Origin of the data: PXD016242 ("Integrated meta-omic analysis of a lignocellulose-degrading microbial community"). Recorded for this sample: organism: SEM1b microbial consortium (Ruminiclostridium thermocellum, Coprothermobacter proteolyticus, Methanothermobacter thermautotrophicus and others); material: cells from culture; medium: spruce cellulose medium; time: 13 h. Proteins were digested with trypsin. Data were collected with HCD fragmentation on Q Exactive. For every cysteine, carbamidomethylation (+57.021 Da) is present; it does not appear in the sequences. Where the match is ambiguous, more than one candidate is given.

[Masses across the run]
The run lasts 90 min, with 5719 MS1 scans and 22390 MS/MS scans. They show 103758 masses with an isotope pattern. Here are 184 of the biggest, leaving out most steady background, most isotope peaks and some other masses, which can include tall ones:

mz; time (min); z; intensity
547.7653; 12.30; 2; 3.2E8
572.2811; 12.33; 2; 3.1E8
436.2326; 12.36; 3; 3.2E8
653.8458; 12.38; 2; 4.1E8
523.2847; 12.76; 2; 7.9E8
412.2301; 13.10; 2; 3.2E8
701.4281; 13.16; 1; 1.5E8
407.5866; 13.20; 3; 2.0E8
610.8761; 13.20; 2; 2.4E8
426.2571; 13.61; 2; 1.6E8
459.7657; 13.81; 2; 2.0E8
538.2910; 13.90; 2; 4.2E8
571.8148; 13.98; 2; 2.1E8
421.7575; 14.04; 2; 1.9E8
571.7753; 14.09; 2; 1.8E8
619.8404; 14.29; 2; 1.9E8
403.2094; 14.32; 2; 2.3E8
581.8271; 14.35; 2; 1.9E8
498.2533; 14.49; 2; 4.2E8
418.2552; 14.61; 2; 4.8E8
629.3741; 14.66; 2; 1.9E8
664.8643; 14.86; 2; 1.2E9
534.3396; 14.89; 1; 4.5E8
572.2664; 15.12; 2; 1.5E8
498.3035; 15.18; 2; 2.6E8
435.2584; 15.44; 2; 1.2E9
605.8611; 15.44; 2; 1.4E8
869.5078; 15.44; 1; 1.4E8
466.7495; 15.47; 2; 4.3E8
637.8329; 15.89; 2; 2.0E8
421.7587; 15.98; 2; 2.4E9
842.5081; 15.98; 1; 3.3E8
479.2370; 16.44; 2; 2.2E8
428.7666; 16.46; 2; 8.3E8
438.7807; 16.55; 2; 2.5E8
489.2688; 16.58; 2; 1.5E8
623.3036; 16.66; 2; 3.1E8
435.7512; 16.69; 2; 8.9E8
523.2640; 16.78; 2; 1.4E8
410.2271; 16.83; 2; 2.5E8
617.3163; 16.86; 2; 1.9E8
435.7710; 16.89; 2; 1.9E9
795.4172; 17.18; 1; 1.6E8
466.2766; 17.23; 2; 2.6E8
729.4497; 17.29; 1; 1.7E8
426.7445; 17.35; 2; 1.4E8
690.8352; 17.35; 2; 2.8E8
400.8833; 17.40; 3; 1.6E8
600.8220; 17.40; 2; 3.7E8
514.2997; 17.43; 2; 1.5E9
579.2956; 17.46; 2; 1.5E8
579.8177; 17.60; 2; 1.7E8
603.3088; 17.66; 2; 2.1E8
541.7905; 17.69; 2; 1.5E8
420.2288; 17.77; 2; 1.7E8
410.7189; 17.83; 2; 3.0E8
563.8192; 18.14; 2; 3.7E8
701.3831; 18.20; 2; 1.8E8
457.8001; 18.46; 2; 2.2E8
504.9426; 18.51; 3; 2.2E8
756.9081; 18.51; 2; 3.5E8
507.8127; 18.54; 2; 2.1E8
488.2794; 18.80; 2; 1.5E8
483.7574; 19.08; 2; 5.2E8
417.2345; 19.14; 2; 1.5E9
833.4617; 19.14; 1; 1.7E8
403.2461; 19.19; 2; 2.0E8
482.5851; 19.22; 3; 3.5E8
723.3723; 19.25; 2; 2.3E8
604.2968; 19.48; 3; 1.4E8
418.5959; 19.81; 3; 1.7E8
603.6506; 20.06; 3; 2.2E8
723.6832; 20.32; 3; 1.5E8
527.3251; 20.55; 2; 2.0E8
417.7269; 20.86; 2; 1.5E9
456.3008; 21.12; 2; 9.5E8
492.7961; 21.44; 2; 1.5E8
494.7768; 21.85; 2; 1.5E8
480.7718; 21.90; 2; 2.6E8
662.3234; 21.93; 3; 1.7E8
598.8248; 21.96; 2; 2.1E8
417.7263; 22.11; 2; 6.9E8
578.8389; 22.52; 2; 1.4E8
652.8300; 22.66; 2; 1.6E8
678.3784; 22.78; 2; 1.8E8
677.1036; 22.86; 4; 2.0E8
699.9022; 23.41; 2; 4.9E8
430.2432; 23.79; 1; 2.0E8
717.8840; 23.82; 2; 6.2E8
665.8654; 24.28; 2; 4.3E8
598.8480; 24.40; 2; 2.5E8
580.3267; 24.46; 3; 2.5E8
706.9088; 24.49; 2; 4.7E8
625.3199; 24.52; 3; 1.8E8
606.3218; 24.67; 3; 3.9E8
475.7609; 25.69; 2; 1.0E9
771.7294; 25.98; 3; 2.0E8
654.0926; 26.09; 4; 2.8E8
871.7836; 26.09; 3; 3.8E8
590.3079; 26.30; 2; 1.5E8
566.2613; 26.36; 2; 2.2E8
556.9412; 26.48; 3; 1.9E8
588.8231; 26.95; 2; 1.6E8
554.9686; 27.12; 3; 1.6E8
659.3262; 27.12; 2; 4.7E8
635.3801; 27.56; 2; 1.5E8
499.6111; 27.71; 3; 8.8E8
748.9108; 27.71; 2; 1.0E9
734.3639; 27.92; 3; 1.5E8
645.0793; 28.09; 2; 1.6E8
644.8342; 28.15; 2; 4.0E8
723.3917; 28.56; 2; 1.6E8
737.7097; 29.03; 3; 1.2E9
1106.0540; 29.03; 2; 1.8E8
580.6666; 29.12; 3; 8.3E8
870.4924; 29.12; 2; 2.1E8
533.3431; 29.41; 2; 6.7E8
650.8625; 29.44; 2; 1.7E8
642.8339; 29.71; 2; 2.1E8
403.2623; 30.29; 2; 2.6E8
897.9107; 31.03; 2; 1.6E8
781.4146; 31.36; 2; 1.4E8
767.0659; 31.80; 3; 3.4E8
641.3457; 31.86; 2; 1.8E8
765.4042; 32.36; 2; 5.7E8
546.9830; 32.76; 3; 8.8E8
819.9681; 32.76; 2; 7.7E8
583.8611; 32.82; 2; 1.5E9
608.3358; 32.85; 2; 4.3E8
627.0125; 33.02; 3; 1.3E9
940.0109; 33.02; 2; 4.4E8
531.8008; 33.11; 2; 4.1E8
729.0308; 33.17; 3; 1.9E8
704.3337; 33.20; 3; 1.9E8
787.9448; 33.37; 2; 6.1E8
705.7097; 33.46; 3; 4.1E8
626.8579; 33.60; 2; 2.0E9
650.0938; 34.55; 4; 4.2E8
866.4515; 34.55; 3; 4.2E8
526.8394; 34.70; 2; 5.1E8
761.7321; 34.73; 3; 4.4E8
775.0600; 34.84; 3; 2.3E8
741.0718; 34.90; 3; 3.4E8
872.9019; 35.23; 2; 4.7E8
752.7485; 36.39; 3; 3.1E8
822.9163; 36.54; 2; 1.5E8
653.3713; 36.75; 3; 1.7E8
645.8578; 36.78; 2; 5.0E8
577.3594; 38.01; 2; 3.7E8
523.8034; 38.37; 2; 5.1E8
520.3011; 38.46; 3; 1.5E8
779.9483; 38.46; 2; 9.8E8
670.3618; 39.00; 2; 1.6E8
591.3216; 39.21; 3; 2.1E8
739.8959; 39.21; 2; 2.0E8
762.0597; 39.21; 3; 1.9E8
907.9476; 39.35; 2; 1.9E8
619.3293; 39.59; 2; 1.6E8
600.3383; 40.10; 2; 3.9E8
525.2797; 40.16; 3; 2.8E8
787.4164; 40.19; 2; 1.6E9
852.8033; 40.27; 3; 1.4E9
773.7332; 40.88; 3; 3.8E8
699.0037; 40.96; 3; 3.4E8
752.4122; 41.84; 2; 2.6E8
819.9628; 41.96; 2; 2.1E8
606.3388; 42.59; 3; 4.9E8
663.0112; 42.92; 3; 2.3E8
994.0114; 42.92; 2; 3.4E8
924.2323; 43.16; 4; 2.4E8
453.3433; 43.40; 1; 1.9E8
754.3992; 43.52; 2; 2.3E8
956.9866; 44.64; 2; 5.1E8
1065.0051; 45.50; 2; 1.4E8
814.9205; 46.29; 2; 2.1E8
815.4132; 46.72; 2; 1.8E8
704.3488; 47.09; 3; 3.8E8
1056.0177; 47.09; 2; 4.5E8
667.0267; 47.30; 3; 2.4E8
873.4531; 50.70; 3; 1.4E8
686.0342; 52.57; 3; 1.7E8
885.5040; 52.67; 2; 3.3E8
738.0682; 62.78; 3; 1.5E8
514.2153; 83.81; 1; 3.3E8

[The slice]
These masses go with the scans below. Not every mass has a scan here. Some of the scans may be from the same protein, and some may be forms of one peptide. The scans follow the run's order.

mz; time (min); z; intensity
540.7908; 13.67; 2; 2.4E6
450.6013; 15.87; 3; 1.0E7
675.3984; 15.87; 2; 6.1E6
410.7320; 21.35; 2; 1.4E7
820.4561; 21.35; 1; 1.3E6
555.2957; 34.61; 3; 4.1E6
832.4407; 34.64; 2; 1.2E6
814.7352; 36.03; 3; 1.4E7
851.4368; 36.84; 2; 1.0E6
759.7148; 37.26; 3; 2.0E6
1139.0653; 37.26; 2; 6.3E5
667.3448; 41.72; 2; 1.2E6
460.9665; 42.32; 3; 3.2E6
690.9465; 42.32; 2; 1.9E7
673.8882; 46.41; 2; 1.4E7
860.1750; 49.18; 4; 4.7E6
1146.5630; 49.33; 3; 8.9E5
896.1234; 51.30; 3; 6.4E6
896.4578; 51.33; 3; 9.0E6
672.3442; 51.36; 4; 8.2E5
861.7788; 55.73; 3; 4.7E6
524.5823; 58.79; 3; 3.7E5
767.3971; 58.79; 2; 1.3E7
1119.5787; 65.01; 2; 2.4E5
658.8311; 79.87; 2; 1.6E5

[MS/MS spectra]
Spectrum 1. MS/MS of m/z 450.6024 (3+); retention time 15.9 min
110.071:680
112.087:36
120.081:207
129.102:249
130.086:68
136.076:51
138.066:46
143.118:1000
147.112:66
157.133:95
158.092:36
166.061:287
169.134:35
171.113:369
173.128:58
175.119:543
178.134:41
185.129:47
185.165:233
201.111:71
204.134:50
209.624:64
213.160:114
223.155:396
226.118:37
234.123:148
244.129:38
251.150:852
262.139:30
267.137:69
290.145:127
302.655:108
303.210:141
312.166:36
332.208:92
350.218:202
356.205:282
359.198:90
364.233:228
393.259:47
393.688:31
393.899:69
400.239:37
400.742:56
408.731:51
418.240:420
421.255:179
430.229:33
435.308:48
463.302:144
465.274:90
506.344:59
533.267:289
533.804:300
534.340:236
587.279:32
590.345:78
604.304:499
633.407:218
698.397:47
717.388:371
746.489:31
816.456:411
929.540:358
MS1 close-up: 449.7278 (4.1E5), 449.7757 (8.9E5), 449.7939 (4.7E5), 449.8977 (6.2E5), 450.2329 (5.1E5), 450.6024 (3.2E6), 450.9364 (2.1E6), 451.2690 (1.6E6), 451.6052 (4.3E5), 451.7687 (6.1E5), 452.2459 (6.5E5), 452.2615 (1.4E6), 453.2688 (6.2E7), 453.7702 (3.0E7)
Proposed peptide: AVIHLVIADKDR
Match confidence: 0.99
Annotated peaks:
- 110.071: immonium H
- 112.087: immonium R-NH3
- 143.118: a2+
- 157.133: int IA-CO
- 158.092: y1-NH3+
- 171.113: b2+
- 175.119: y1+
- 185.129: int IA
- 185.165: int VI-CO
- 201.111: y3-NH3++
- 209.624: y3++
- 213.160: int VI
- 223.155: int IH-CO
- 244.129: int DK
- 251.150: int IH
- 267.137: y4++
- 290.145: y2+
- 302.655: y5++
- 350.218: int VIH
- 356.205: y9+++
- 359.198: y6++
- 364.233: int IHL
- 393.259: a4+
- 393.899: y10+++
- 408.731: y7++
- 418.240: y3+
- 421.255: b4+
- 463.302: int VIHL
- 465.274: y8++
- 506.344: a5+
- 533.267: y4+
- 533.804: y9++
- 534.340: b5+
- 587.279: y5-NH3+
- 590.345: y10++
- 604.304: y5+
- 633.407: b6+
- 717.388: y6+
- 746.489: b7+
- 816.456: y7+
- 929.540: y8+

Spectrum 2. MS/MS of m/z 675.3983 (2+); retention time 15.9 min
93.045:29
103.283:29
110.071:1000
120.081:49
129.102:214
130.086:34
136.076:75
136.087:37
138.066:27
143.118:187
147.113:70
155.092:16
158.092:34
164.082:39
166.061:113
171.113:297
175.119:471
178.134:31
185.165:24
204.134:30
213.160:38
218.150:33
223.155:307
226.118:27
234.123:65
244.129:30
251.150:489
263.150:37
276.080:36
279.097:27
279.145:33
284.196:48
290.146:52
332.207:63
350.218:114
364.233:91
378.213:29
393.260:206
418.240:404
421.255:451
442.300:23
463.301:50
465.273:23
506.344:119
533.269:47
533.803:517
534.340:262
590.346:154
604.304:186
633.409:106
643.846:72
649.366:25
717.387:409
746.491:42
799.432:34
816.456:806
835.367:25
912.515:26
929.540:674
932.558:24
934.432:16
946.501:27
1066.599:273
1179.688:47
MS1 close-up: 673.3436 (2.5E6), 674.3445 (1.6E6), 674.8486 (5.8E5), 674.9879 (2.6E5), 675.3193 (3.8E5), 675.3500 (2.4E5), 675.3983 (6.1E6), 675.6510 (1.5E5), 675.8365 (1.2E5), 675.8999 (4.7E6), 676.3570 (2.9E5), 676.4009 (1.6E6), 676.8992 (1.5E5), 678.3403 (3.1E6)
The same neutral mass as scan 1, in a different charge state and at about the same time. The peaks in common include that scan's y4+, y5+, y6+, y7+, y8+, y8++, y9++ and y10++.
Proposed peptide: AVIHLVIADKDR
Match confidence: 0.99
Annotated peaks:
- 110.071: immonium H
- 143.118: a2+
- 158.092: y1-NH3+
- 171.113: b2+
- 175.119: y1+
- 185.165: int VI-CO
- 213.160: int VI
- 223.155: int IH-CO
- 244.129: int DK
- 251.150: int IH
- 284.196: b3+
- 290.146: y2+
- 350.218: int VIH
- 364.233: int IHL
- 393.260: a4+
- 418.240: y3+
- 421.255: b4+
- 463.301: int VIHL
- 465.273: y8++
- 506.344: a5+
- 533.269: y4+
- 533.803: y9++
- 534.340: b5+
- 590.346: y10++
- 604.304: y5+
- 633.409: b6+
- 717.387: y6+
- 746.491: b7+
- 799.432: y7-NH3+
- 816.456: y7+
- 912.515: y8-NH3+
- 929.540: y8+
- 932.558: b9+
- 1066.599: y9+
- 1179.688: y10+

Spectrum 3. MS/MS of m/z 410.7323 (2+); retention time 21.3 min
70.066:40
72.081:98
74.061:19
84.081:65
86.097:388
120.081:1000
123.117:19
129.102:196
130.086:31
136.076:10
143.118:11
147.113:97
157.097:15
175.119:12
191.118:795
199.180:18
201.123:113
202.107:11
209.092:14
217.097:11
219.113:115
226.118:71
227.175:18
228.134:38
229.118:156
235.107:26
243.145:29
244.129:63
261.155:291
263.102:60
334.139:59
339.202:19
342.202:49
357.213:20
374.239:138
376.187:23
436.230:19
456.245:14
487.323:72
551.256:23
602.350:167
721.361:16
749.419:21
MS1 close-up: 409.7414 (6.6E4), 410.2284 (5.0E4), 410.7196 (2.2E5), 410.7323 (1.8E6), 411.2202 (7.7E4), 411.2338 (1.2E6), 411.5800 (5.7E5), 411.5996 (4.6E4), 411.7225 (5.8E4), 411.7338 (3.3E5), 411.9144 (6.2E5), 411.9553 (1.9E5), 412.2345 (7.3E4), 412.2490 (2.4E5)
Proposed peptide: AFDILNK
Match confidence: 0.99
Annotated peaks:
- 84.081: immonium K-NH3
- 86.097: immonium L/I
- 120.081: immonium F
- 129.102: y1-H2O+
- 130.086: y1-NH3+
- 147.113: y1+
- 191.118: a2+
- 199.180: int IL-CO
- 201.123: int DI-CO
- 219.113: b2+
- 227.175: int IL
- 228.134: int LN
- 229.118: int DI
- 235.107: int FD-CO
- 243.145: y2-H2O+
- 244.129: y2-NH3+
- 261.155: y2+
- 263.102: int FD
- 334.139: b3+
- 342.202: int DIL
- 357.213: y3-NH3+
- 374.239: y3+
- 376.187: int FDI
- 456.245: int DILN
- 487.323: y4+
- 602.350: y5+
- 749.419: y6+

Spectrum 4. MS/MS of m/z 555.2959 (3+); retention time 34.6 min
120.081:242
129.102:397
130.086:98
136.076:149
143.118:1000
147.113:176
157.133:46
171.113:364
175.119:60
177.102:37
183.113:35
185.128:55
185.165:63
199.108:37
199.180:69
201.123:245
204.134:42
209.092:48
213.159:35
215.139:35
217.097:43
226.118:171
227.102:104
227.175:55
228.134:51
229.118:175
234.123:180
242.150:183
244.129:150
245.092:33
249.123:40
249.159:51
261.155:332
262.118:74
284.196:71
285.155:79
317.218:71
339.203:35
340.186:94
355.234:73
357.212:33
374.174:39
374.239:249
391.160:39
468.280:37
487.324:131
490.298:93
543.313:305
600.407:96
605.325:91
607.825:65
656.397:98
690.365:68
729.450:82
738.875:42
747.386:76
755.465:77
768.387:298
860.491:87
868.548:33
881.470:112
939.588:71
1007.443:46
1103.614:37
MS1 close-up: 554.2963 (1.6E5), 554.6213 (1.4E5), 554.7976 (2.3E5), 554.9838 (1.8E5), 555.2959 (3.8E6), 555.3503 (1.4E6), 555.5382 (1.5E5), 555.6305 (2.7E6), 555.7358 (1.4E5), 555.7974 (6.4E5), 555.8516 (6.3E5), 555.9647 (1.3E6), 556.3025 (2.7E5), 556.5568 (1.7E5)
Proposed peptide: GLNFEDKMELILNK
Match confidence: 0.99
Annotated peaks:
- 120.081: immonium F
- 129.102: y1-H2O+
- 130.086: y1-NH3+
- 143.118: a2+
- 147.113: y1+
- 171.113: b2+
- 199.180: int LI-CO
- 227.175: int LI
- 228.134: int LN
- 234.123: int NF-CO
- 244.129: y2-NH3+
- 261.155: y2+
- 262.118: int NF
- 285.155: b3+
- 357.212: y3-NH3+
- 374.174: int MEL
- 374.239: y3+
- 391.160: int NFE
- 487.324: y4+
- 600.407: y5+
- 607.825: y10-H2O++
- 690.365: y11++
- 729.450: y6+
- 738.875: y12-NH3++
- 747.386: y12++
- 860.491: y7+
- 1103.614: y9+
Likely also present: DLIYDTLTR, 2+, precursor 555.30. Ions: y1+ 175.119, b2+ 229.118, y4+ 490.298, y5+ 605.325, y6+ 768.387, y7+ 881.470

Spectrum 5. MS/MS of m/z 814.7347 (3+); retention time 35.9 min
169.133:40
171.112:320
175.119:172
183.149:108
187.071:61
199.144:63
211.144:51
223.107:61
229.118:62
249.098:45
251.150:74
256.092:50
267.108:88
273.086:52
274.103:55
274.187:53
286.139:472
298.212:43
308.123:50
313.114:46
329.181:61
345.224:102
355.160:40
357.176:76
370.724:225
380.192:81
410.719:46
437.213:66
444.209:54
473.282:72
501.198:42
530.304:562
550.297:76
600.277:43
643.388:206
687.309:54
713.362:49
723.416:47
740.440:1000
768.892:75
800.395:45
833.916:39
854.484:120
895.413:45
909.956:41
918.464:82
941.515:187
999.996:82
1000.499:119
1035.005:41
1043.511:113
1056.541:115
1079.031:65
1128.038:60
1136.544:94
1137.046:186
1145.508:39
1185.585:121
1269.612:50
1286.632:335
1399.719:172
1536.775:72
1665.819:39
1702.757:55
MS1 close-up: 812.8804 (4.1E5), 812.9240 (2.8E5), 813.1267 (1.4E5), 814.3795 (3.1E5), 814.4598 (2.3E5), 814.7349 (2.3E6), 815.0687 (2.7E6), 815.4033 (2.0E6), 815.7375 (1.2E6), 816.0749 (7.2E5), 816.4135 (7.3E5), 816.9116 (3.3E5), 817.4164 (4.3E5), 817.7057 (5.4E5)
Proposed peptide: GLDASYGIEHLTEDSNPLGQAVR
Match confidence: 0.99
Annotated peaks:
- 171.112: b2+
- 175.119: y1+
- 183.149: int PL-CO
- 187.071: int DA
- 211.144: int PL
- 229.118: int LD
- 249.098: int EH-H2O
- 251.150: int HL
- 256.092: int DAS-H2O
- 267.108: int EH
- 274.103: int DAS
- 274.187: y2+
- 286.139: b3+
- 308.123: int SYG
- 329.181: a4+
- 345.224: y3+
- 357.176: b4+
- 370.724: y7++
- 380.192: int IEH
- 437.213: int GIEH
- 444.209: b5+
- 473.282: y4+
- 530.304: y5+
- 643.388: y6+
- 723.416: y7-NH3+
- 740.440: y7+
- 768.892: y14++
- 854.484: y8+
- 909.956: y17-NH3++
- 918.464: y17++
- 941.515: y9+
- 999.996: y18++
- 1000.499: y18++ isotope
- 1035.005: y19-NH3++
- 1043.511: y19++
- 1056.541: y10+
- 1079.031: y20++
- 1128.038: y21-NH3++
- 1136.544: y21++
- 1137.046: y21++ isotope
- 1185.585: y11+
- 1269.612: y12-NH3+
- 1286.632: y12+
- 1399.719: y13+
- 1536.775: y14+
- 1665.819: y15+
- 1702.757: b16+

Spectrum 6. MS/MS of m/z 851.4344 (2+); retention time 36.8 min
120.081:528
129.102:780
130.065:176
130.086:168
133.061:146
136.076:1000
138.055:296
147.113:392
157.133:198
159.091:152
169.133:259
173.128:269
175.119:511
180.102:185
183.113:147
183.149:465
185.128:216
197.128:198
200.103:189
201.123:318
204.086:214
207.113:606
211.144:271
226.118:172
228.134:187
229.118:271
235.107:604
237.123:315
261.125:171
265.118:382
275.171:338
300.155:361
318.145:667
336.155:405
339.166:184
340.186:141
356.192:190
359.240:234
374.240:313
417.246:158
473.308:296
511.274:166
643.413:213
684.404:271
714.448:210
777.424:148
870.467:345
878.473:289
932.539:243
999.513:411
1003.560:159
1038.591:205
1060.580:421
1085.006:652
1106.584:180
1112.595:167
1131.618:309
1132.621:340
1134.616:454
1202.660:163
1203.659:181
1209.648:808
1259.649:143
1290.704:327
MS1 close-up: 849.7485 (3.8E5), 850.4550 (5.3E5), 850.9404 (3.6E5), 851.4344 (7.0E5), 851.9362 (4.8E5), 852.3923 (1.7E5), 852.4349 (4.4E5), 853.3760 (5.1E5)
Proposed peptide: IDYTPIEGEPIDLAR
Match confidence: 0.90
Annotated peaks:
- 136.076: immonium Y
- 175.119: y1+
- 201.123: a2+
- 229.118: b2+
- 300.155: int IEG
- 340.186: int PIE
- 359.240: y3+
- 684.404: y6+
- 870.467: y8+
- 999.513: y9+
- 1112.595: y10+
- 1209.648: y11+
Likely also present: SFTYAAGASMAGIVVGAK, 2+, precursor 850.94. Ions: y1+ 147.113, b2+ 235.107, y3+ 275.171, b3+ 336.155, y4+ 374.240, y5+ 473.308, y7+ 643.413, y8+ 714.448, y11+ 1003.560, y12+ 1060.580, y13+ 1131.618, y14+ 1202.660

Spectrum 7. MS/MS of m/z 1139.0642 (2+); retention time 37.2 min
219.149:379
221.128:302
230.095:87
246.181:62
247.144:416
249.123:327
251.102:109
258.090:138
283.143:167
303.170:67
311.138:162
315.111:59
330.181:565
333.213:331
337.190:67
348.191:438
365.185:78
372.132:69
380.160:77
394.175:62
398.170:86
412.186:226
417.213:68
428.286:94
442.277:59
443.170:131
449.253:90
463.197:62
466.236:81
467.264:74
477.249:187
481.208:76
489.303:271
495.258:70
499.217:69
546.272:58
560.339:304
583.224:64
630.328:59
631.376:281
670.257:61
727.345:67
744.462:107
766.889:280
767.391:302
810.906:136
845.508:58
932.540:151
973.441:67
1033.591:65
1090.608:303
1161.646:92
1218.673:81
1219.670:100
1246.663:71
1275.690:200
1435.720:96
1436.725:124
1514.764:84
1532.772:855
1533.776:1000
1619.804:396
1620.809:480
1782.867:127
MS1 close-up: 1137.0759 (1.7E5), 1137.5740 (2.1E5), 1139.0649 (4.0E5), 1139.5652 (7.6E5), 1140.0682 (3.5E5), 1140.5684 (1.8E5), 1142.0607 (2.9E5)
Proposed peptide: FVTFYSPCGGAGTSTLAAGVSVK
Match confidence: 0.99
Annotated peaks:
- 219.149: a2+
- 221.128: int TF-CO
- 230.095: int PC-CO
- 246.181: y2+
- 247.144: b2+
- 249.123: int TF
- 251.102: int YS
- 258.090: int PC
- 283.143: int FY-CO
- 311.138: int FY
- 315.111: int PCG
- 330.181: b3-H2O+
- 333.213: y3+
- 348.191: b3+
- 372.132: int PCGG
- 380.160: int FYS-H2O
- 394.175: int TFY-H2O
- 398.170: int FYS
- 412.186: int TFY
- 443.170: int PCGGA
- 467.264: a4+
- 477.249: b4-H2O+
- 489.303: y5+
- 495.258: b4+
- 499.217: int TFYS
- 560.339: y6+
- 631.376: y7+
- 727.345: b6-H2O+
- 744.462: y8+
- 766.889: y17++
- 767.391: y17++ isotope
- 845.508: y9+
- 932.540: y10+
- 1033.591: y11+
- 1090.608: y12+
- 1161.646: y13+
- 1218.673: y14+
- 1219.670: y14+ isotope
- 1275.690: y15+
- 1435.720: y16+
- 1436.725: y16+ isotope
- 1514.764: y17-H2O+
- 1532.772: y17+
- 1533.776: y17+ isotope
- 1619.804: y18+
- 1620.809: y18+ isotope
- 1782.867: y19+

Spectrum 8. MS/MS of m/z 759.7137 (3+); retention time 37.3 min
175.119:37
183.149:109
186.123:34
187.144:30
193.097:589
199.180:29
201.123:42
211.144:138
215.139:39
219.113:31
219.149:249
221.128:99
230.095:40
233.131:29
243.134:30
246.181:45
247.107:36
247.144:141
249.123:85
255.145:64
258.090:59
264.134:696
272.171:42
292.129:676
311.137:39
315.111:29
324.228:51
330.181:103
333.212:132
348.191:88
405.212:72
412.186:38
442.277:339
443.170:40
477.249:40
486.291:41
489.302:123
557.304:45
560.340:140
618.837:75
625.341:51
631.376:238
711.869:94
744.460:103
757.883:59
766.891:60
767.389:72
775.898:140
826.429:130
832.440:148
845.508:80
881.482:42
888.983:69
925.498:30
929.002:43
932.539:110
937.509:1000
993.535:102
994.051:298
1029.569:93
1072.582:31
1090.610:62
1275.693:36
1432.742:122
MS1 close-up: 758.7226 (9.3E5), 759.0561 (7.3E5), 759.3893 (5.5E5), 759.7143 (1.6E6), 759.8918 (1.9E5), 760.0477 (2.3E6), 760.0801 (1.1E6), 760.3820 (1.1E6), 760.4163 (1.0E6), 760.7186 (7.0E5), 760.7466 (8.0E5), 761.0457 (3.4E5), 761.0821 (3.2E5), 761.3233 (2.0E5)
The same neutral mass as scan 7, at another charge and at about the same time. Recurring here: that scan's y6+, y7+, y8+, y9+, y10+, y12+, y15+ and y17++.
Proposed peptide: FVTFYSPCGGAGTSTLAAGVSVK
Match confidence: 0.99
Annotated peaks:
- 219.149: a2+
- 246.181: y2+
- 247.144: b2+
- 315.111: int PCG
- 330.181: b3-H2O+
- 333.212: y3+
- 348.191: b3+
- 412.186: int TFY
- 443.170: int PCGGA
- 477.249: b4-H2O+
- 489.302: y5+
- 560.340: y6+
- 631.376: y7+
- 744.460: y8+
- 757.883: y17-H2O++
- 766.891: y17++
- 767.389: y17++ isotope
- 845.508: y9+
- 932.539: y10+
- 1090.610: y12+
- 1275.693: y15+

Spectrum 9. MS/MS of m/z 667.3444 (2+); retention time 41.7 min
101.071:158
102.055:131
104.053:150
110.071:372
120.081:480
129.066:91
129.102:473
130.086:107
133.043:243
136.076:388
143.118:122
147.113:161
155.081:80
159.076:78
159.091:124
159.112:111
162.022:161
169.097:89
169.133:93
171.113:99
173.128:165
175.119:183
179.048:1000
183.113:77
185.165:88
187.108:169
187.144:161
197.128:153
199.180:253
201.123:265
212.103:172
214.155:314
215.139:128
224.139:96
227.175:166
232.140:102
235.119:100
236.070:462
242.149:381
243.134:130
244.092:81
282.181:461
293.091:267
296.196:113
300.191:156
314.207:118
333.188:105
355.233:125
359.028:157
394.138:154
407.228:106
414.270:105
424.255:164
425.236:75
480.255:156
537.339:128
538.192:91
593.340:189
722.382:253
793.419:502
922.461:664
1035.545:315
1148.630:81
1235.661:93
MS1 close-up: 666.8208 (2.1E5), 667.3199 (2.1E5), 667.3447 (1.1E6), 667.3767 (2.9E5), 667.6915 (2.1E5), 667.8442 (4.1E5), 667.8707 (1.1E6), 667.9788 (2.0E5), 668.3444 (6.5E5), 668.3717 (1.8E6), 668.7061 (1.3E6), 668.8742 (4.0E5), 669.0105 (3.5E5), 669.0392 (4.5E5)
Proposed peptide: QIISILQGSTGGC
Match confidence: 0.99
Annotated peaks:
- 101.071: a1+
- 133.043: immonium C(cam)
- 179.048: y1+
- 214.155: a2+
- 224.139: b2-H2O+
- 236.070: y2+
- 242.149: b2+
- 293.091: y3+
- 296.196: int IIS-H2O
- 314.207: int IIS
- 355.233: b3+
- 394.138: y4+
- 424.255: b4-H2O+
- 425.236: b4-NH3+
- 537.339: b5-H2O+
- 538.192: y6+

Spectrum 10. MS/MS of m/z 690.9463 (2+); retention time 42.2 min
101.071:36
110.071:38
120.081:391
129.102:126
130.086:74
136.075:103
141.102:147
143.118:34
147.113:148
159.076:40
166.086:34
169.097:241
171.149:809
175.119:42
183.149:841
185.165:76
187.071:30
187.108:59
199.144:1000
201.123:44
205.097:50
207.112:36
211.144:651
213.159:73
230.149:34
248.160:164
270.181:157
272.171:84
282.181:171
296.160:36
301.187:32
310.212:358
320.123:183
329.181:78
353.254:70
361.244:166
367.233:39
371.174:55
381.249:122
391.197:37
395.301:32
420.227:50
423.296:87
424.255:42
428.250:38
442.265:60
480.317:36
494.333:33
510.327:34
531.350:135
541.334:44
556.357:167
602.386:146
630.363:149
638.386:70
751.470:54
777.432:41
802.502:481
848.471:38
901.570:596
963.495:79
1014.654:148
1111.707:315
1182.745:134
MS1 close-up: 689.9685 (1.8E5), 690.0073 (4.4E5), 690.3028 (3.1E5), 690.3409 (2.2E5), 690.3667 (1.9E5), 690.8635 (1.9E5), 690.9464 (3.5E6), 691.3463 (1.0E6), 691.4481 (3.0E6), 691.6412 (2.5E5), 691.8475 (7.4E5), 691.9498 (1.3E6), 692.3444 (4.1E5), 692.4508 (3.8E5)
Proposed peptide: VVAPIVLSAGILTK
Match confidence: 0.99
Annotated peaks:
- 129.102: y1-H2O+
- 130.086: y1-NH3+
- 141.102: int AP-CO
- 147.113: y1+
- 159.076: int SA
- 169.097: int AP
- 171.149: a2+
- 183.149: int PI-CO
- 185.165: int IV-CO
- 199.144: b2+
- 201.123: int LS
- 211.144: int PI
- 213.159: int IV
- 230.149: y2-H2O+
- 248.160: y2+
- 270.181: b3+
- 282.181: int API
- 310.212: int PIV
- 329.181: int LSAG
- 361.244: y3+
- 367.233: b4+
- 381.249: int VAPI
- 423.296: int PIVL
- 480.317: b5+
- 510.327: int PIVLS
- 531.350: y5+
- 556.357: y11++
- 602.386: y6+
- 802.502: y8+
- 901.570: y9+
- 1014.654: y10+
- 1111.707: y11+
- 1182.745: y12+
Likely also present: FGDVDAFPLCIK, 2+, precursor 691.35. Ions: b2+ 205.097, b3+ 320.123, y3+ 420.227, y5+ 630.363, y6+ 777.432, y7+ 848.471, y8+ 963.495

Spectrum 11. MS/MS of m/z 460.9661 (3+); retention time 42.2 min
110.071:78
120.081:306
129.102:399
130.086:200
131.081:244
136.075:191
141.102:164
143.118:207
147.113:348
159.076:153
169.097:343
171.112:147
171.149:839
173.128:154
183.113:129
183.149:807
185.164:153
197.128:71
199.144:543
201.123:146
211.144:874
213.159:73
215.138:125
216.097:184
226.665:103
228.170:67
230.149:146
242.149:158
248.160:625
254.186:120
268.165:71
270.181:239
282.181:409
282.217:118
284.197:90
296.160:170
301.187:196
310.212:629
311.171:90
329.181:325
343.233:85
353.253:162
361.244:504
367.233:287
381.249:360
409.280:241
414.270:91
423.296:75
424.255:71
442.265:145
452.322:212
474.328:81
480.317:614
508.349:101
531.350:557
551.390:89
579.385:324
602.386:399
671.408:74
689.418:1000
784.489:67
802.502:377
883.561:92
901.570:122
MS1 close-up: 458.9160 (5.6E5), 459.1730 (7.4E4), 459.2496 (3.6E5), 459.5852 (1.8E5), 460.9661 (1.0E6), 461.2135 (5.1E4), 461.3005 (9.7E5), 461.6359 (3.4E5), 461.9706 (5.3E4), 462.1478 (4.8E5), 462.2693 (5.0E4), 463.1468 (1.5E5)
Same neutral mass as scan 10, in a different charge state and at about the same time. The peaks in common include that scan's b5+, y1+, y2+, y3+, y5+, y6+, y8+ and y9+.
Proposed peptide: VVAPIVLSAGILTK
Match confidence: 0.99
Annotated peaks:
- 129.102: y1-H2O+
- 130.086: y1-NH3+
- 131.081: int SA-CO
- 141.102: int AP-CO
- 143.118: int VA-CO
- 147.113: y1+
- 159.076: int SA
- 169.097: int AP
- 171.112: int VA
- 171.149: a2+
- 173.128: int LS-CO
- 183.113: int LS-H2O
- 183.149: int PI-CO
- 185.164: int IV-CO
- 197.128: int LT-H2O
- 199.144: b2+
- 201.123: int LS
- 211.144: int PI
- 213.159: int IV
- 215.138: int LT
- 216.097: int SAG
- 230.149: y2-H2O+
- 242.149: int AGI
- 248.160: y2+
- 268.165: int VAP
- 270.181: b3+
- 282.181: int API
- 284.197: int GIL
- 310.212: int PIV
- 329.181: int LSAG
- 343.233: y3-H2O+
- 361.244: y3+
- 367.233: b4+
- 381.249: int VAPI
- 423.296: int PIVL
- 452.322: a5+
- 474.328: y4+
- 480.317: b5+
- 531.350: y5+
- 551.390: a6+
- 579.385: b6+
- 602.386: y6+
- 671.408: y7-H2O+
- 689.418: y7+
- 784.489: y8-H2O+
- 802.502: y8+
- 883.561: y9-H2O+
- 901.570: y9+

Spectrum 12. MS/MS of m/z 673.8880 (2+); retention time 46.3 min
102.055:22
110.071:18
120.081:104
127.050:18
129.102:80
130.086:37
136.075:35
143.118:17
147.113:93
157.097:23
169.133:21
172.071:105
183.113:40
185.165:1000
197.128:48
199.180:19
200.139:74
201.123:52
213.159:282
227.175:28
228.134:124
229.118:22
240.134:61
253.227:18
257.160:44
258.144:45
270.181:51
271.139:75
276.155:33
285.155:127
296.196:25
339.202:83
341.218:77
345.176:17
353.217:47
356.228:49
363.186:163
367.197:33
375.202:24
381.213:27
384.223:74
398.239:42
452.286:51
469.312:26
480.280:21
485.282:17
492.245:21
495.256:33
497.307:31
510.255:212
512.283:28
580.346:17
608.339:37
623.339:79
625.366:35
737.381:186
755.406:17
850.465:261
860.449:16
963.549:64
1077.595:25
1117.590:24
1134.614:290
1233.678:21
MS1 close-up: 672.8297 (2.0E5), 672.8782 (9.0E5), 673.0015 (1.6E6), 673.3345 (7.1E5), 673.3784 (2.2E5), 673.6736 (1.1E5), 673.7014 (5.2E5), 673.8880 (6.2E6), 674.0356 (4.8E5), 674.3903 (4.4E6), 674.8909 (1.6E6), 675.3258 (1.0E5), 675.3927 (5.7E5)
Proposed peptide: LVGNILNIFSEK
Match confidence: 0.99
Annotated peaks:
- 102.055: immonium E
- 120.081: immonium F
- 129.102: y1-H2O+
- 130.086: y1-NH3+
- 147.113: y1+
- 157.097: int VG
- 172.071: int GN
- 185.165: a2+
- 199.180: int IL-CO
- 200.139: int NI-CO
- 213.159: b2+
- 227.175: int IL
- 228.134: int NI
- 258.144: y2-H2O+
- 270.181: b3+
- 271.139: int VGN
- 276.155: y2+
- 285.155: int GNI
- 341.218: int NIL
- 345.176: y3-H2O+
- 356.228: a4+
- 363.186: y3+
- 367.197: b4-NH3+
- 375.202: int NIF
- 384.223: b4+
- 398.239: int GNIL
- 469.312: a5+
- 480.280: b5-NH3+
- 492.245: y4-H2O+
- 497.307: b5+
- 510.255: y4+
- 608.339: y11-H2O++
- 623.339: y5+
- 737.381: y6+
- 850.465: y7+
- 963.549: y8+
- 1077.595: y9+
- 1117.590: y10-NH3+
- 1134.614: y10+
- 1233.678: y11+

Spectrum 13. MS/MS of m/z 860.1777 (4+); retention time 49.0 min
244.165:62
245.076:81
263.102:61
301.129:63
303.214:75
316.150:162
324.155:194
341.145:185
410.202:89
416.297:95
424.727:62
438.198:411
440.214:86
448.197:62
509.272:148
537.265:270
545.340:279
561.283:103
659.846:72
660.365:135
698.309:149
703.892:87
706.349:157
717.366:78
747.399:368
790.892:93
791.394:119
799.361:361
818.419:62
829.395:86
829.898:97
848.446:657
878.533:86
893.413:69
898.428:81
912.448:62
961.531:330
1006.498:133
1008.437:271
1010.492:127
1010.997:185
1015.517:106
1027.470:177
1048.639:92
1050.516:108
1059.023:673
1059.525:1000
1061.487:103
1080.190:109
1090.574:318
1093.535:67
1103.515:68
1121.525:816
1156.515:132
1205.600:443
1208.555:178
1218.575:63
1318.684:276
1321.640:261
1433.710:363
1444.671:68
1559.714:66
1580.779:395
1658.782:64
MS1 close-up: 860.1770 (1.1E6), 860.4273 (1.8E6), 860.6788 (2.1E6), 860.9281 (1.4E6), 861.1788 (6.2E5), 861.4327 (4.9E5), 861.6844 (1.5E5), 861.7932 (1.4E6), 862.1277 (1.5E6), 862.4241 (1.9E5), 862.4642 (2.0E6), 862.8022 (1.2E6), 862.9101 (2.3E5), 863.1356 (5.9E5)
Proposed peptide: SIDSTTGVHYFLPPENVFDLDELTSDEIKR
Match confidence: 0.99
Annotated peaks:
- 245.076: int DE
- 263.102: int FD
- 301.129: int HY
- 303.214: y2+
- 316.150: b3+
- 324.155: int PPE
- 341.145: int PEN
- 416.297: y3+
- 424.727: y7++
- 438.198: int PPEN
- 440.214: int PENV
- 448.197: int HYF
- 537.265: int PPENV
- 545.340: y4+
- 561.283: int HYFL
- 659.846: y11++
- 660.365: y5+
- 706.349: y18+++
- 717.366: y12++
- 747.399: y6+
- 790.892: y13++
- 791.394: y13++ isotope
- 848.446: y7+
- 898.428: b9+
- 961.531: y8+
- 1010.492: y17++
- 1010.997: y17++ isotope
- 1050.516: y18-NH3++
- 1059.023: y18++
- 1059.525: y18++ isotope
- 1061.487: b10+
- 1090.574: y9+
- 1205.600: y10+
- 1208.555: b11+
- 1318.684: y11+
- 1321.640: b12+
- 1433.710: y12+
- 1559.714: b28-NH3++
- 1580.779: y13+

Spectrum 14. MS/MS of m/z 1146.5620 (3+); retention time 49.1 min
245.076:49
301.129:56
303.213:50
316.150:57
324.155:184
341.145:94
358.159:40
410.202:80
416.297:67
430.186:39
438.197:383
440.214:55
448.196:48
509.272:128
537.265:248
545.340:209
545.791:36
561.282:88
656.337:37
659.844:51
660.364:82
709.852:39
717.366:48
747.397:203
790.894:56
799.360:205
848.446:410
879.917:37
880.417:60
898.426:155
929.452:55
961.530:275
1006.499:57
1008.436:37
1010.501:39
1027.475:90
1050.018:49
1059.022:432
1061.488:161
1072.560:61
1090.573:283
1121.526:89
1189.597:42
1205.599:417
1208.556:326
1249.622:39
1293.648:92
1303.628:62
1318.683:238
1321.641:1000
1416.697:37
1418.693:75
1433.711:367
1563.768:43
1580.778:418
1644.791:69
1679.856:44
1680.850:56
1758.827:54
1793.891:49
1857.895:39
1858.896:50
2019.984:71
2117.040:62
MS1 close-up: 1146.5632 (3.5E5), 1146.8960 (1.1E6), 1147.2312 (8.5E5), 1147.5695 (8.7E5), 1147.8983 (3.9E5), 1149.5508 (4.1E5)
Same neutral mass as scan 13, in a different charge state and at about the same time. The peaks in common include scan 13's y11+, y11++, y12+, y12++, y13+, y13++, y17++ and y18++.
Proposed peptide: SIDSTTGVHYFLPPENVFDLDELTSDEIKR
Match confidence: 0.95
Annotated peaks:
- 245.076: int DE
- 301.129: int HY
- 303.213: y2+
- 316.150: b3+
- 324.155: int PPE
- 341.145: int PEN
- 358.159: int LDE
- 416.297: y3+
- 438.197: int PPEN
- 440.214: int PENV
- 448.196: int HYF
- 537.265: int PPENV
- 545.340: y4+
- 545.791: y9++
- 561.282: int HYFL
- 659.844: y11++
- 660.364: y5+
- 709.852: b13++
- 717.366: y12++
- 747.397: y6+
- 790.894: y13++
- 848.446: y7+
- 879.917: b16++
- 880.417: b9-H2O+
- 898.426: b9+
- 929.452: b17++
- 961.530: y8+
- 1010.501: y17++
- 1050.018: y18-H2O++
- 1059.022: y18++
- 1061.488: b10+
- 1072.560: y9-H2O+
- 1090.573: y9+
- 1205.599: y10+
- 1208.556: b11+
- 1293.648: a12+
- 1303.628: b12-H2O+
- 1318.683: y11+
- 1321.641: b12+
- 1418.693: b13+
- 1433.711: y12+
- 1580.778: y13+
- 1644.791: b15+
- 1679.856: y14+
- 1680.850: y14+ isotope
- 1758.827: b16+
- 1793.891: y15+
- 1857.895: b17+
- 1858.896: b17+ isotope
- 2019.984: y17+
- 2117.040: y18+

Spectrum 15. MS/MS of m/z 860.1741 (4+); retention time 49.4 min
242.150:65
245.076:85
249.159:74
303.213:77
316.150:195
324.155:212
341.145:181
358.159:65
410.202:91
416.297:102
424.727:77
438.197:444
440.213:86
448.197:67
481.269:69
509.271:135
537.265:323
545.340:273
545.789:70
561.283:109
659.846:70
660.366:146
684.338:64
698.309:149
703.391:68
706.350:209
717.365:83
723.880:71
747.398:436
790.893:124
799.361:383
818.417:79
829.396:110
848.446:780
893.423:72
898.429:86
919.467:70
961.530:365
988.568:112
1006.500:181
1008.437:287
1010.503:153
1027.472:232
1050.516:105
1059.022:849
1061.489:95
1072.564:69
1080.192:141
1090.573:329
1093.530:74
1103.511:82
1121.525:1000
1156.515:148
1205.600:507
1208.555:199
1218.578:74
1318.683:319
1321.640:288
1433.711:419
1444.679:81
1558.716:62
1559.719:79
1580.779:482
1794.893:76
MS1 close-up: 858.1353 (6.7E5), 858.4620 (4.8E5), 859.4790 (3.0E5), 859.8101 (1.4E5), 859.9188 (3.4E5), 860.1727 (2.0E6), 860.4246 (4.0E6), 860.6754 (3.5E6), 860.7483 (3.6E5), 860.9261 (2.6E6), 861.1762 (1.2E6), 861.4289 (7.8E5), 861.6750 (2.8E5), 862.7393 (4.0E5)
The same neutral mass as scan 14, in a different charge state and at about the same time. The peaks in common include that scan's y11+, y11++, y12+, y12++, y13+, y13++, y17++ and y18++.
Proposed peptide: SIDSTTGVHYFLPPENVFDLDELTSDEIKR
Match confidence: 0.99
Annotated peaks:
- 245.076: int DE
- 303.213: y2+
- 316.150: b3+
- 324.155: int PPE
- 341.145: int PEN
- 358.159: int LDE
- 416.297: y3+
- 424.727: y7++
- 438.197: int PPEN
- 440.213: int PENV
- 448.197: int HYF
- 481.269: y8++
- 537.265: int PPENV
- 545.340: y4+
- 545.789: y9++
- 561.283: int HYFL
- 659.846: y11++
- 660.366: y5+
- 684.338: int PPENVF
- 706.350: y18+++
- 717.365: y12++
- 747.398: y6+
- 790.893: y13++
- 848.446: y7+
- 898.429: b9+
- 961.530: y8+
- 1010.503: y17++
- 1050.516: y18-NH3++
- 1059.022: y18++
- 1061.489: b10+
- 1072.564: y9-H2O+
- 1090.573: y9+
- 1205.600: y10+
- 1208.555: b11+
- 1318.683: y11+
- 1321.640: b12+
- 1433.711: y12+
- 1559.719: b28-NH3++
- 1580.779: y13+

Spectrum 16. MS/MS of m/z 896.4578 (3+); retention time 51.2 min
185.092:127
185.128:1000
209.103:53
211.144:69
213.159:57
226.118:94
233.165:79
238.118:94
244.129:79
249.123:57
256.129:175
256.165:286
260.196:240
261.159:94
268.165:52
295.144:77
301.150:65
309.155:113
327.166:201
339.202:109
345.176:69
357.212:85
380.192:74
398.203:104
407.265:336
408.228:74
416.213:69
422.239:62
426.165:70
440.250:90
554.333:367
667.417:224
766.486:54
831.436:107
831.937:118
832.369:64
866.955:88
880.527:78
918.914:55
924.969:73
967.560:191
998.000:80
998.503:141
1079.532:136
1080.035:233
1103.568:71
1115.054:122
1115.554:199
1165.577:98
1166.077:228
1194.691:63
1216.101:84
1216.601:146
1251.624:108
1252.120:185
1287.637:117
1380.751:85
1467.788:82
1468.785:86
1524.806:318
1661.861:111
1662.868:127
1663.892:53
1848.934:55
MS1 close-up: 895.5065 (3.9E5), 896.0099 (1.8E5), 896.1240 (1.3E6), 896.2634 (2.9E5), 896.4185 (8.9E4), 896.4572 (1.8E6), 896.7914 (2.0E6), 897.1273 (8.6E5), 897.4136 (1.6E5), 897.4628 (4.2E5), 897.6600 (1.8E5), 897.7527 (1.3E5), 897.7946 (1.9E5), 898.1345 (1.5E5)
Proposed peptide: IAATTAYFDAHGSGENLSNVLFFLK picked at isotope +1
Match confidence: 0.99
Annotated peaks:
- 185.128: b2+
- 209.103: int AH
- 213.159: int VL
- 226.118: int AAT-H2O
- 233.165: int LF-CO
- 244.129: int AAT
- 256.165: b3+
- 260.196: y2+
- 261.159: int LF
- 295.144: int FF
- 301.150: int SNV
- 339.202: b4-H2O+
- 345.176: int AATT
- 357.212: b4+
- 407.265: y3+
- 408.228: int LFF
- 426.165: int YFD
- 440.250: b5-H2O+
- 554.333: y4+
- 667.417: y5+
- 766.486: y6+
- 831.436: y15++
- 831.937: y15++ isotope
- 866.955: y16++
- 880.527: y7+
- 967.560: y8+
- 998.000: y18++
- 998.503: y18++ isotope
- 1079.532: y19++
- 1080.035: y19++ isotope
- 1115.054: y20++
- 1115.554: y20++ isotope
- 1165.577: y21++
- 1166.077: y21++ isotope
- 1194.691: y10+
- 1216.101: y22++
- 1216.601: y22++ isotope
- 1251.624: y23++
- 1252.120: y23++ isotope
- 1380.751: y12+
- 1467.788: y13+
- 1468.785: y13+ isotope
- 1524.806: y14+
- 1661.861: y15+
- 1662.868: y15+ isotope

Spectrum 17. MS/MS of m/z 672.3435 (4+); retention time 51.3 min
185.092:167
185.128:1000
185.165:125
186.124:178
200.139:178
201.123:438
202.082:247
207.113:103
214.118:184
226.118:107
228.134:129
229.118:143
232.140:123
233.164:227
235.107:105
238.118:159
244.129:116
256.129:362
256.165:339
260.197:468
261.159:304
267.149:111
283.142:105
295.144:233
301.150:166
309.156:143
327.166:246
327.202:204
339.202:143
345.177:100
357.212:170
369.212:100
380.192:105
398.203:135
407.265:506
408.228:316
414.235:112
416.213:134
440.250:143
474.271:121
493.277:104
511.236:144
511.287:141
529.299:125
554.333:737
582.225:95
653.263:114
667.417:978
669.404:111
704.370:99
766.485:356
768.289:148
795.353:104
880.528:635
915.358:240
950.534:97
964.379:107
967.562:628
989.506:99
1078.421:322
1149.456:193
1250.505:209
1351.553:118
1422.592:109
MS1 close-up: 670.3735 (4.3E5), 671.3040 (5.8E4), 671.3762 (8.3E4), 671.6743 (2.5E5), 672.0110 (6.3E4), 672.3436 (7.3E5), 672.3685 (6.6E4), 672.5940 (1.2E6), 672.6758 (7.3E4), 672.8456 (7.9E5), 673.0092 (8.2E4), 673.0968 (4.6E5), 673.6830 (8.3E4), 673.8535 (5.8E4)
Proposed peptide: IAATTAYFDAHGSGENLSNVLFFLK
Match confidence: 0.90
Annotated peaks:
- 185.128: b2+
- 186.124: int NV-CO
- 200.139: int NL-CO
- 201.123: int LS
- 202.082: int SN
- 207.113: int AY-CO
- 214.118: int NV
- 226.118: int AAT-H2O
- 228.134: int NL
- 233.164: int LF-CO
- 235.107: int AY
- 244.129: int AAT
- 256.165: b3+
- 260.197: y2+
- 261.159: int LF
- 267.149: int FF-CO
- 283.142: int SNV-H2O
- 295.144: int FF
- 301.150: int SNV
- 327.202: int NVL
- 339.202: b4-H2O+
- 345.177: int AATT
- 357.212: b4+
- 407.265: y3+
- 408.228: int LFF
- 414.235: int LSNV
- 440.250: b5-H2O+
- 474.271: int NVLF
- 511.287: b6-H2O+
- 529.299: b6+
- 554.333: y4+
- 667.417: y5+
- 766.485: y6+
- 795.353: b16-NH3++
- 880.528: y7+
- 950.534: y8-NH3+
- 967.562: y8+

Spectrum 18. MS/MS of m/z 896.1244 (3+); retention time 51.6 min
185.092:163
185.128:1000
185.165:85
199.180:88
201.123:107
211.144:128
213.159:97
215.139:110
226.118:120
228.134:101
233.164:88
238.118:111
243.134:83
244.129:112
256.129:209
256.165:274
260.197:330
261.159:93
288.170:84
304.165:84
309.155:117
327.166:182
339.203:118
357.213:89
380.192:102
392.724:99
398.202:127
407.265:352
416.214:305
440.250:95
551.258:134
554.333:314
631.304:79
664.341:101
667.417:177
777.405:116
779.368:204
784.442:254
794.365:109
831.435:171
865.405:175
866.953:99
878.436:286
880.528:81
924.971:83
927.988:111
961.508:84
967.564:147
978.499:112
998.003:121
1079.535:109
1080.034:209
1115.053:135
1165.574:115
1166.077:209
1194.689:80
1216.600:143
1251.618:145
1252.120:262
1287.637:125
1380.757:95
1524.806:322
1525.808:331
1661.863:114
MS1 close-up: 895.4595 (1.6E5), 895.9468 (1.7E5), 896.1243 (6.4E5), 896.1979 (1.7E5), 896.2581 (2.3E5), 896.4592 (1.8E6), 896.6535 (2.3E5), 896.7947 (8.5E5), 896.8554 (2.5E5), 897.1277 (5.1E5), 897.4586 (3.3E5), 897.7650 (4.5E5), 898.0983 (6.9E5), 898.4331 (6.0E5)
Same neutral mass as scan 17, at another charge and at about the same time. Recurring here: that scan's b3+, b4+, y2+, y3+, y4+, y5+, y7+ and y8+.
Proposed peptide: IAATTAYFDAHGSGENLSNVLFFLK
Match confidence: 0.99
Annotated peaks:
- 185.128: b2+
- 185.165: int VL-CO
- 201.123: int LS
- 213.159: int VL
- 226.118: int AAT-H2O
- 228.134: int NL
- 233.164: int LF-CO
- 244.129: int AAT
- 256.165: b3+
- 260.197: y2+
- 261.159: int LF
- 339.203: b4-H2O+
- 357.213: b4+
- 407.265: y3+
- 440.250: b5-H2O+
- 554.333: y4+
- 667.417: y5+
- 831.435: y15++
- 866.953: y16++
- 880.528: y7+
- 967.564: y8+
- 998.003: y18++
- 1079.535: y19++
- 1080.034: y19++ isotope
- 1115.053: y20++
- 1165.574: y21++
- 1166.077: y21++ isotope
- 1194.689: y10+
- 1251.618: y23++
- 1252.120: y23++ isotope
- 1380.757: y12+
- 1524.806: y14+
- 1525.808: y14+ isotope
- 1661.863: y15+

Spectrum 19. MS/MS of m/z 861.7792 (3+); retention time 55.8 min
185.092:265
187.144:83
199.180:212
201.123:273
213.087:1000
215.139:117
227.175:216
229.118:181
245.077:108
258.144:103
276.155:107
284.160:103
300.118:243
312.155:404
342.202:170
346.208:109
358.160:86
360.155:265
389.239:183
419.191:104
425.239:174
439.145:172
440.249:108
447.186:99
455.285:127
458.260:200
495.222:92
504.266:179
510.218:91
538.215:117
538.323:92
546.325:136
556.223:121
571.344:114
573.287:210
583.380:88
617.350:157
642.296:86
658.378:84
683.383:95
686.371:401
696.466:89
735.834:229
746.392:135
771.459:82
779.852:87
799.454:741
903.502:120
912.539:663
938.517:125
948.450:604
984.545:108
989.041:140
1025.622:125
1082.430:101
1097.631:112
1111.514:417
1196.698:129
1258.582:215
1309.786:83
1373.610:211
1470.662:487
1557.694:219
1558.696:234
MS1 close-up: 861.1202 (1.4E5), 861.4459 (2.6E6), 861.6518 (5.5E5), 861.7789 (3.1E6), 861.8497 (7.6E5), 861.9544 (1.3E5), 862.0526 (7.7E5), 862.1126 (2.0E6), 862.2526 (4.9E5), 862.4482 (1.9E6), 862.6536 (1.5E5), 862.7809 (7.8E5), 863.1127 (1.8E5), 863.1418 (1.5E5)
Proposed peptide: TDKIDILLISPDFYSDELDLEK picked at isotope +1
Match confidence: 0.99
Annotated peaks:
- 185.092: int SP
- 199.180: int IL-CO
- 201.123: int IS
- 213.087: int PD
- 227.175: int IL
- 229.118: int ID
- 245.077: int DE
- 258.144: y2-H2O+
- 276.155: y2+
- 300.118: int SPD
- 342.202: int IDI
- 358.160: int DEL
- 360.155: int PDF
- 389.239: y3+
- 440.249: b4-H2O+
- 447.186: int SPDF
- 455.285: int IDIL
- 458.260: b4+
- 504.266: y4+
- 573.287: b5+
- 617.350: y5+
- 658.378: a6+
- 686.371: b6+
- 735.834: y12++
- 746.392: y6+
- 771.459: a7+
- 799.454: b7+
- 912.539: b8+
- 948.450: y8+
- 1025.622: b9+
- 1111.514: y9+
- 1258.582: y10+
- 1373.610: y11+
- 1470.662: y12+
- 1557.694: y13+
- 1558.696: y13+ isotope

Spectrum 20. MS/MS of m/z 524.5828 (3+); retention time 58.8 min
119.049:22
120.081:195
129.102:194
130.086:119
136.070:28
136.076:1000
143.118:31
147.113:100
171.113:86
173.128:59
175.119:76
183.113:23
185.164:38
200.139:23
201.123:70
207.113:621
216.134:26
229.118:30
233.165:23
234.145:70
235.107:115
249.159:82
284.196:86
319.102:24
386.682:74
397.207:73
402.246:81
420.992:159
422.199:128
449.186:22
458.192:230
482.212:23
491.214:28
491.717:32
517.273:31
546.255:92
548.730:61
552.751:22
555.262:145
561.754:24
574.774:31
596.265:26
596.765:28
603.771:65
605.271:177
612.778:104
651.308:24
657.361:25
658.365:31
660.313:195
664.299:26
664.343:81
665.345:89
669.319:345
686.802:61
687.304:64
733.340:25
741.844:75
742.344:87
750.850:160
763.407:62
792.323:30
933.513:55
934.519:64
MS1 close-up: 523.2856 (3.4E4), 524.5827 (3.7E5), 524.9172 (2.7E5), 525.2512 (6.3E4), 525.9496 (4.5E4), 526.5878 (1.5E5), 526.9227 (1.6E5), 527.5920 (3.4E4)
Proposed peptide: AYLDSLVDFIYSK with a calcium ion in place of two protons (+37.947 Da) (unlocalised)
Match confidence: 0.90
Annotated peaks:
- 120.081: immonium F
- 129.102: y1-H2O+
- 130.086: y1-NH3+
- 136.076: immonium Y
- 147.113: y1+
- 173.128: int SL-CO
- 183.113: int SL-H2O
- 201.123: int SL
- 207.113: a2+
- 216.134: y2-H2O+
- 229.118: int LD
- 234.145: y2+
- 235.107: b2+
- 397.207: y3+
- 546.255: y9-H2O++
- 555.262: y9++
- 603.771: y10-H2O++
- 612.778: y10++
- 657.361: y5+
- 660.313: y11-H2O++
- 669.319: y11++
- 741.844: y12-H2O++
- 742.344: y12-NH3++
- 750.850: y12++
- 792.323: y6-H2O+

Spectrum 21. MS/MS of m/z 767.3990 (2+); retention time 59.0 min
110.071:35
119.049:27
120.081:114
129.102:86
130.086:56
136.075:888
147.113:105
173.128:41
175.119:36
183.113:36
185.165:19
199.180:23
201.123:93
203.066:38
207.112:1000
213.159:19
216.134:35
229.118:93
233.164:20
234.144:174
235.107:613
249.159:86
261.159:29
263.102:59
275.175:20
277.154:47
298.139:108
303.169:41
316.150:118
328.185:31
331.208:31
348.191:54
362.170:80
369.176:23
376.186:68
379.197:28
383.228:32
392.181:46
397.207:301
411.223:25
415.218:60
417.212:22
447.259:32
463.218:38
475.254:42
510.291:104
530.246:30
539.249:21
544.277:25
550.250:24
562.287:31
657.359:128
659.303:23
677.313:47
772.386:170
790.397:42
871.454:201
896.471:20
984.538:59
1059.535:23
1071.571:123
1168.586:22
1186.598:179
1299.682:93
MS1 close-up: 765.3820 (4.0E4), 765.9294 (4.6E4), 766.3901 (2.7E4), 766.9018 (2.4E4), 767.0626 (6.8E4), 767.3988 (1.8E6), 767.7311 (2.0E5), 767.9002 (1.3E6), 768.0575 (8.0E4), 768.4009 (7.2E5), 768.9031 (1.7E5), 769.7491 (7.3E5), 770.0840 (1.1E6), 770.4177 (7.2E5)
Against scan 20, the neutral mass is about 37.94 Da lighter. Shared peaks include that scan's b2+, y1+, y2+, y3+ and y5+.
Proposed peptide: AYLDSLVDFIYSK
Match confidence: 0.99
Annotated peaks:
- 120.081: immonium F
- 129.102: y1-H2O+
- 130.086: y1-NH3+
- 136.075: immonium Y
- 147.113: y1+
- 173.128: int SL-CO
- 183.113: int SL-H2O
- 185.165: int LV-CO
- 201.123: int SL
- 203.066: int DS
- 207.112: a2+
- 213.159: int LV
- 216.134: y2-H2O+
- 229.118: int LD
- 233.164: int FI-CO
- 234.144: y2+
- 235.107: b2+
- 249.159: int YL-CO
- 261.159: int FI
- 263.102: int DF
- 277.154: int YL
- 298.139: int LDS-H2O
- 316.150: int LDS
- 328.185: int LVD
- 348.191: b3+
- 362.170: int VDF
- 376.186: int DFI
- 379.197: y3-H2O+
- 392.181: int YLD
- 397.207: y3+
- 415.218: int DSLV
- 463.218: b4+
- 475.254: int LVDF
- 510.291: y4+
- 539.249: int DFIY
- 550.250: b5+
- 657.359: y5+
- 772.386: y6+
- 871.454: y7+
- 984.538: y8+
- 1071.571: y9+
- 1168.586: y10-H2O+
- 1186.598: y10+
- 1299.682: y11+

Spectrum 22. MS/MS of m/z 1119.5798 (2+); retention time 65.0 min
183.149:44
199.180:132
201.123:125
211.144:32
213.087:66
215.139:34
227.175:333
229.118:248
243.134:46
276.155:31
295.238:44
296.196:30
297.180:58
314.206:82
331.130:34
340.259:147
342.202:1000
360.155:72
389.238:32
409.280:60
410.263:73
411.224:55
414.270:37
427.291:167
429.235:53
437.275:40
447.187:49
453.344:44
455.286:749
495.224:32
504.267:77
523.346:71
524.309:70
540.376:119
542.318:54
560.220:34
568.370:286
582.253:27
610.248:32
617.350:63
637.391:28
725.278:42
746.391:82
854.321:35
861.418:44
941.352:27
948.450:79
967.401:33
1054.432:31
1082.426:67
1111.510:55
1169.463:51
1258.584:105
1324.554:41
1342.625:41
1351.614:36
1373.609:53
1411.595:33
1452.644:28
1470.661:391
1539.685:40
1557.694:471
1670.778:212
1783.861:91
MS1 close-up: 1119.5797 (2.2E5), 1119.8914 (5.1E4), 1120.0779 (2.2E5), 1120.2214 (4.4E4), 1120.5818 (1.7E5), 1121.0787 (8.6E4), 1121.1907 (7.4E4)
Proposed peptide: IDILLISPDFYSDELDLEK
Match confidence: 0.99
Annotated peaks:
- 199.180: int IL-CO
- 201.123: a2+
- 213.087: int PD
- 215.139: int EL-CO
- 227.175: int IL
- 229.118: b2+
- 243.134: int EL
- 276.155: y2+
- 314.206: a3+
- 340.259: int ILL
- 342.202: b3+
- 360.155: int PDF
- 389.238: y3+
- 427.291: a4+
- 437.275: b4-H2O+
- 447.187: int SPDF
- 453.344: int ILLI
- 455.286: b4+
- 504.267: y4+
- 540.376: a5+
- 568.370: b5+
- 610.248: int PDFYS
- 617.350: y5+
- 725.278: int PDFYSD
- 746.391: y6+
- 861.418: y7+
- 948.450: y8+
- 1111.510: y9+
- 1258.584: y10+
- 1373.609: y11+
- 1452.644: y12-H2O+
- 1470.661: y12+
- 1539.685: y13-H2O+
- 1557.694: y13+
- 1670.778: y14+
- 1783.861: y15+

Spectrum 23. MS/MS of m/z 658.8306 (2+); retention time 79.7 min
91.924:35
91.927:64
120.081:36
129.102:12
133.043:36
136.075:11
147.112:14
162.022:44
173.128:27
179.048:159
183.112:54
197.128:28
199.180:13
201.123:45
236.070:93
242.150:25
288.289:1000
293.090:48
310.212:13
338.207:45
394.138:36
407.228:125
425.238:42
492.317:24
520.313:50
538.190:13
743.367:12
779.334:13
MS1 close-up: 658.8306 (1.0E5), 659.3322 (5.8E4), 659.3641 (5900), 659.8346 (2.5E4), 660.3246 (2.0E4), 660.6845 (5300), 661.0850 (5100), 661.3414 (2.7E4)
Compared with scan 9, the neutral mass is about 17.03 Da lighter. Recurring here: scan 9's y1+, y2+, y3+, y4+ and y6+. Shifted by that mass: scan 9's b3+ to 338.207.
Proposed peptide: [Gln->pyro-Glu]-QIISILQGSTGGC
Match confidence: 0.99
Annotated peaks:
- 133.043: immonium C(cam)
- 179.048: y1+
- 197.128: a2+
- 236.070: y2+
- 293.090: y3+
- 310.212: a3+
- 338.207: b3+
- 394.138: y4+
- 407.228: b4-H2O+
- 425.238: b4+
- 520.313: b5-H2O+
- 538.190: y6+
- 779.334: y8+

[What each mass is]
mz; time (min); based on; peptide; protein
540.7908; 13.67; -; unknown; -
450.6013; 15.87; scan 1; AVIHLVIADKDR; TadZ-like receiver domain-containing protein (A3DF43)
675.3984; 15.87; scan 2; AVIHLVIADKDR; TadZ-like receiver domain-containing protein (A3DF43)
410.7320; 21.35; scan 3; AFDILNK; TadZ-like receiver domain-containing protein (A3DF43)
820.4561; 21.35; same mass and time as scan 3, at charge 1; AFDILNK; TadZ-like receiver domain-containing protein (A3DF43)
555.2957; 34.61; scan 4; GLNFEDKMELILNK; TadZ-like receiver domain-containing protein (A3DF43)
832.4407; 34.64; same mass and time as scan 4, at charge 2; GLNFEDKMELILNK; TadZ-like receiver domain-containing protein (A3DF43)
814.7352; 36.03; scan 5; GLDASYGIEHLTEDSNPLGQAVR; TadZ-like receiver domain-containing protein (A3DF43)
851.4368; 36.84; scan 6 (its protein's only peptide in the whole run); IDYTPIEGEPIDLAR; rnj (rests on one peptide)
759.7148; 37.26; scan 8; FVTFYSPCGGAGTSTLAAGVSVK; TadZ-like receiver domain-containing protein (A3DF43)
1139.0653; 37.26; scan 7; FVTFYSPCGGAGTSTLAAGVSVK; TadZ-like receiver domain-containing protein (A3DF43)
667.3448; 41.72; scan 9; QIISILQGSTGGC; TadZ-like receiver domain-containing protein (A3DF43)
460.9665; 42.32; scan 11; VVAPIVLSAGILTK; TadZ-like receiver domain-containing protein (A3DF43)
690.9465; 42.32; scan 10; VVAPIVLSAGILTK; TadZ-like receiver domain-containing protein (A3DF43)
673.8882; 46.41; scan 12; LVGNILNIFSEK; TadZ-like receiver domain-containing protein (A3DF43)
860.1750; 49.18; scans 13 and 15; SIDSTTGVHYFLPPENVFDLDELTSDEIKR; TadZ-like receiver domain-containing protein (A3DF43)
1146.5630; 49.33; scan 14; SIDSTTGVHYFLPPENVFDLDELTSDEIKR; TadZ-like receiver domain-containing protein (A3DF43)
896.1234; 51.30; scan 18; IAATTAYFDAHGSGENLSNVLFFLK; TadZ-like receiver domain-containing protein (A3DF43)
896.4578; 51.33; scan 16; IAATTAYFDAHGSGENLSNVLFFLK picked at isotope +1; TadZ-like receiver domain-containing protein (A3DF43)
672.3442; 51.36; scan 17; IAATTAYFDAHGSGENLSNVLFFLK; TadZ-like receiver domain-containing protein (A3DF43)
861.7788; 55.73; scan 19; TDKIDILLISPDFYSDELDLEK picked at isotope +1; TadZ-like receiver domain-containing protein (A3DF43)
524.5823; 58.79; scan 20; AYLDSLVDFIYSK with a calcium ion in place of two protons (+37.947 Da) (unlocalised); TadZ-like receiver domain-containing protein (A3DF43)
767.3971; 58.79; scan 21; AYLDSLVDFIYSK; TadZ-like receiver domain-containing protein (A3DF43)
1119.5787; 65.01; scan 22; IDILLISPDFYSDELDLEK; TadZ-like receiver domain-containing protein (A3DF43)
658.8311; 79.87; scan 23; [Gln->pyro-Glu]-QIISILQGSTGGC; TadZ-like receiver domain-containing protein (A3DF43)

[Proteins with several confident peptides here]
- Scans 1, 2, 3, 4, 5, 7, 8, 9, 10, 11, 12, 13, 14, 15, 16, 17, 18, 19, 20, 21, 22 and 23: 13 peptides of TadZ-like receiver domain-containing protein (Cthe_1340, A3DF43, Acetivibrio thermocellus). These scans cover residues 2-26, 49-84, 101-112, 128-150, 166-190, 205-234, 290-296, 299-312 and 340-375 of its 375 residues.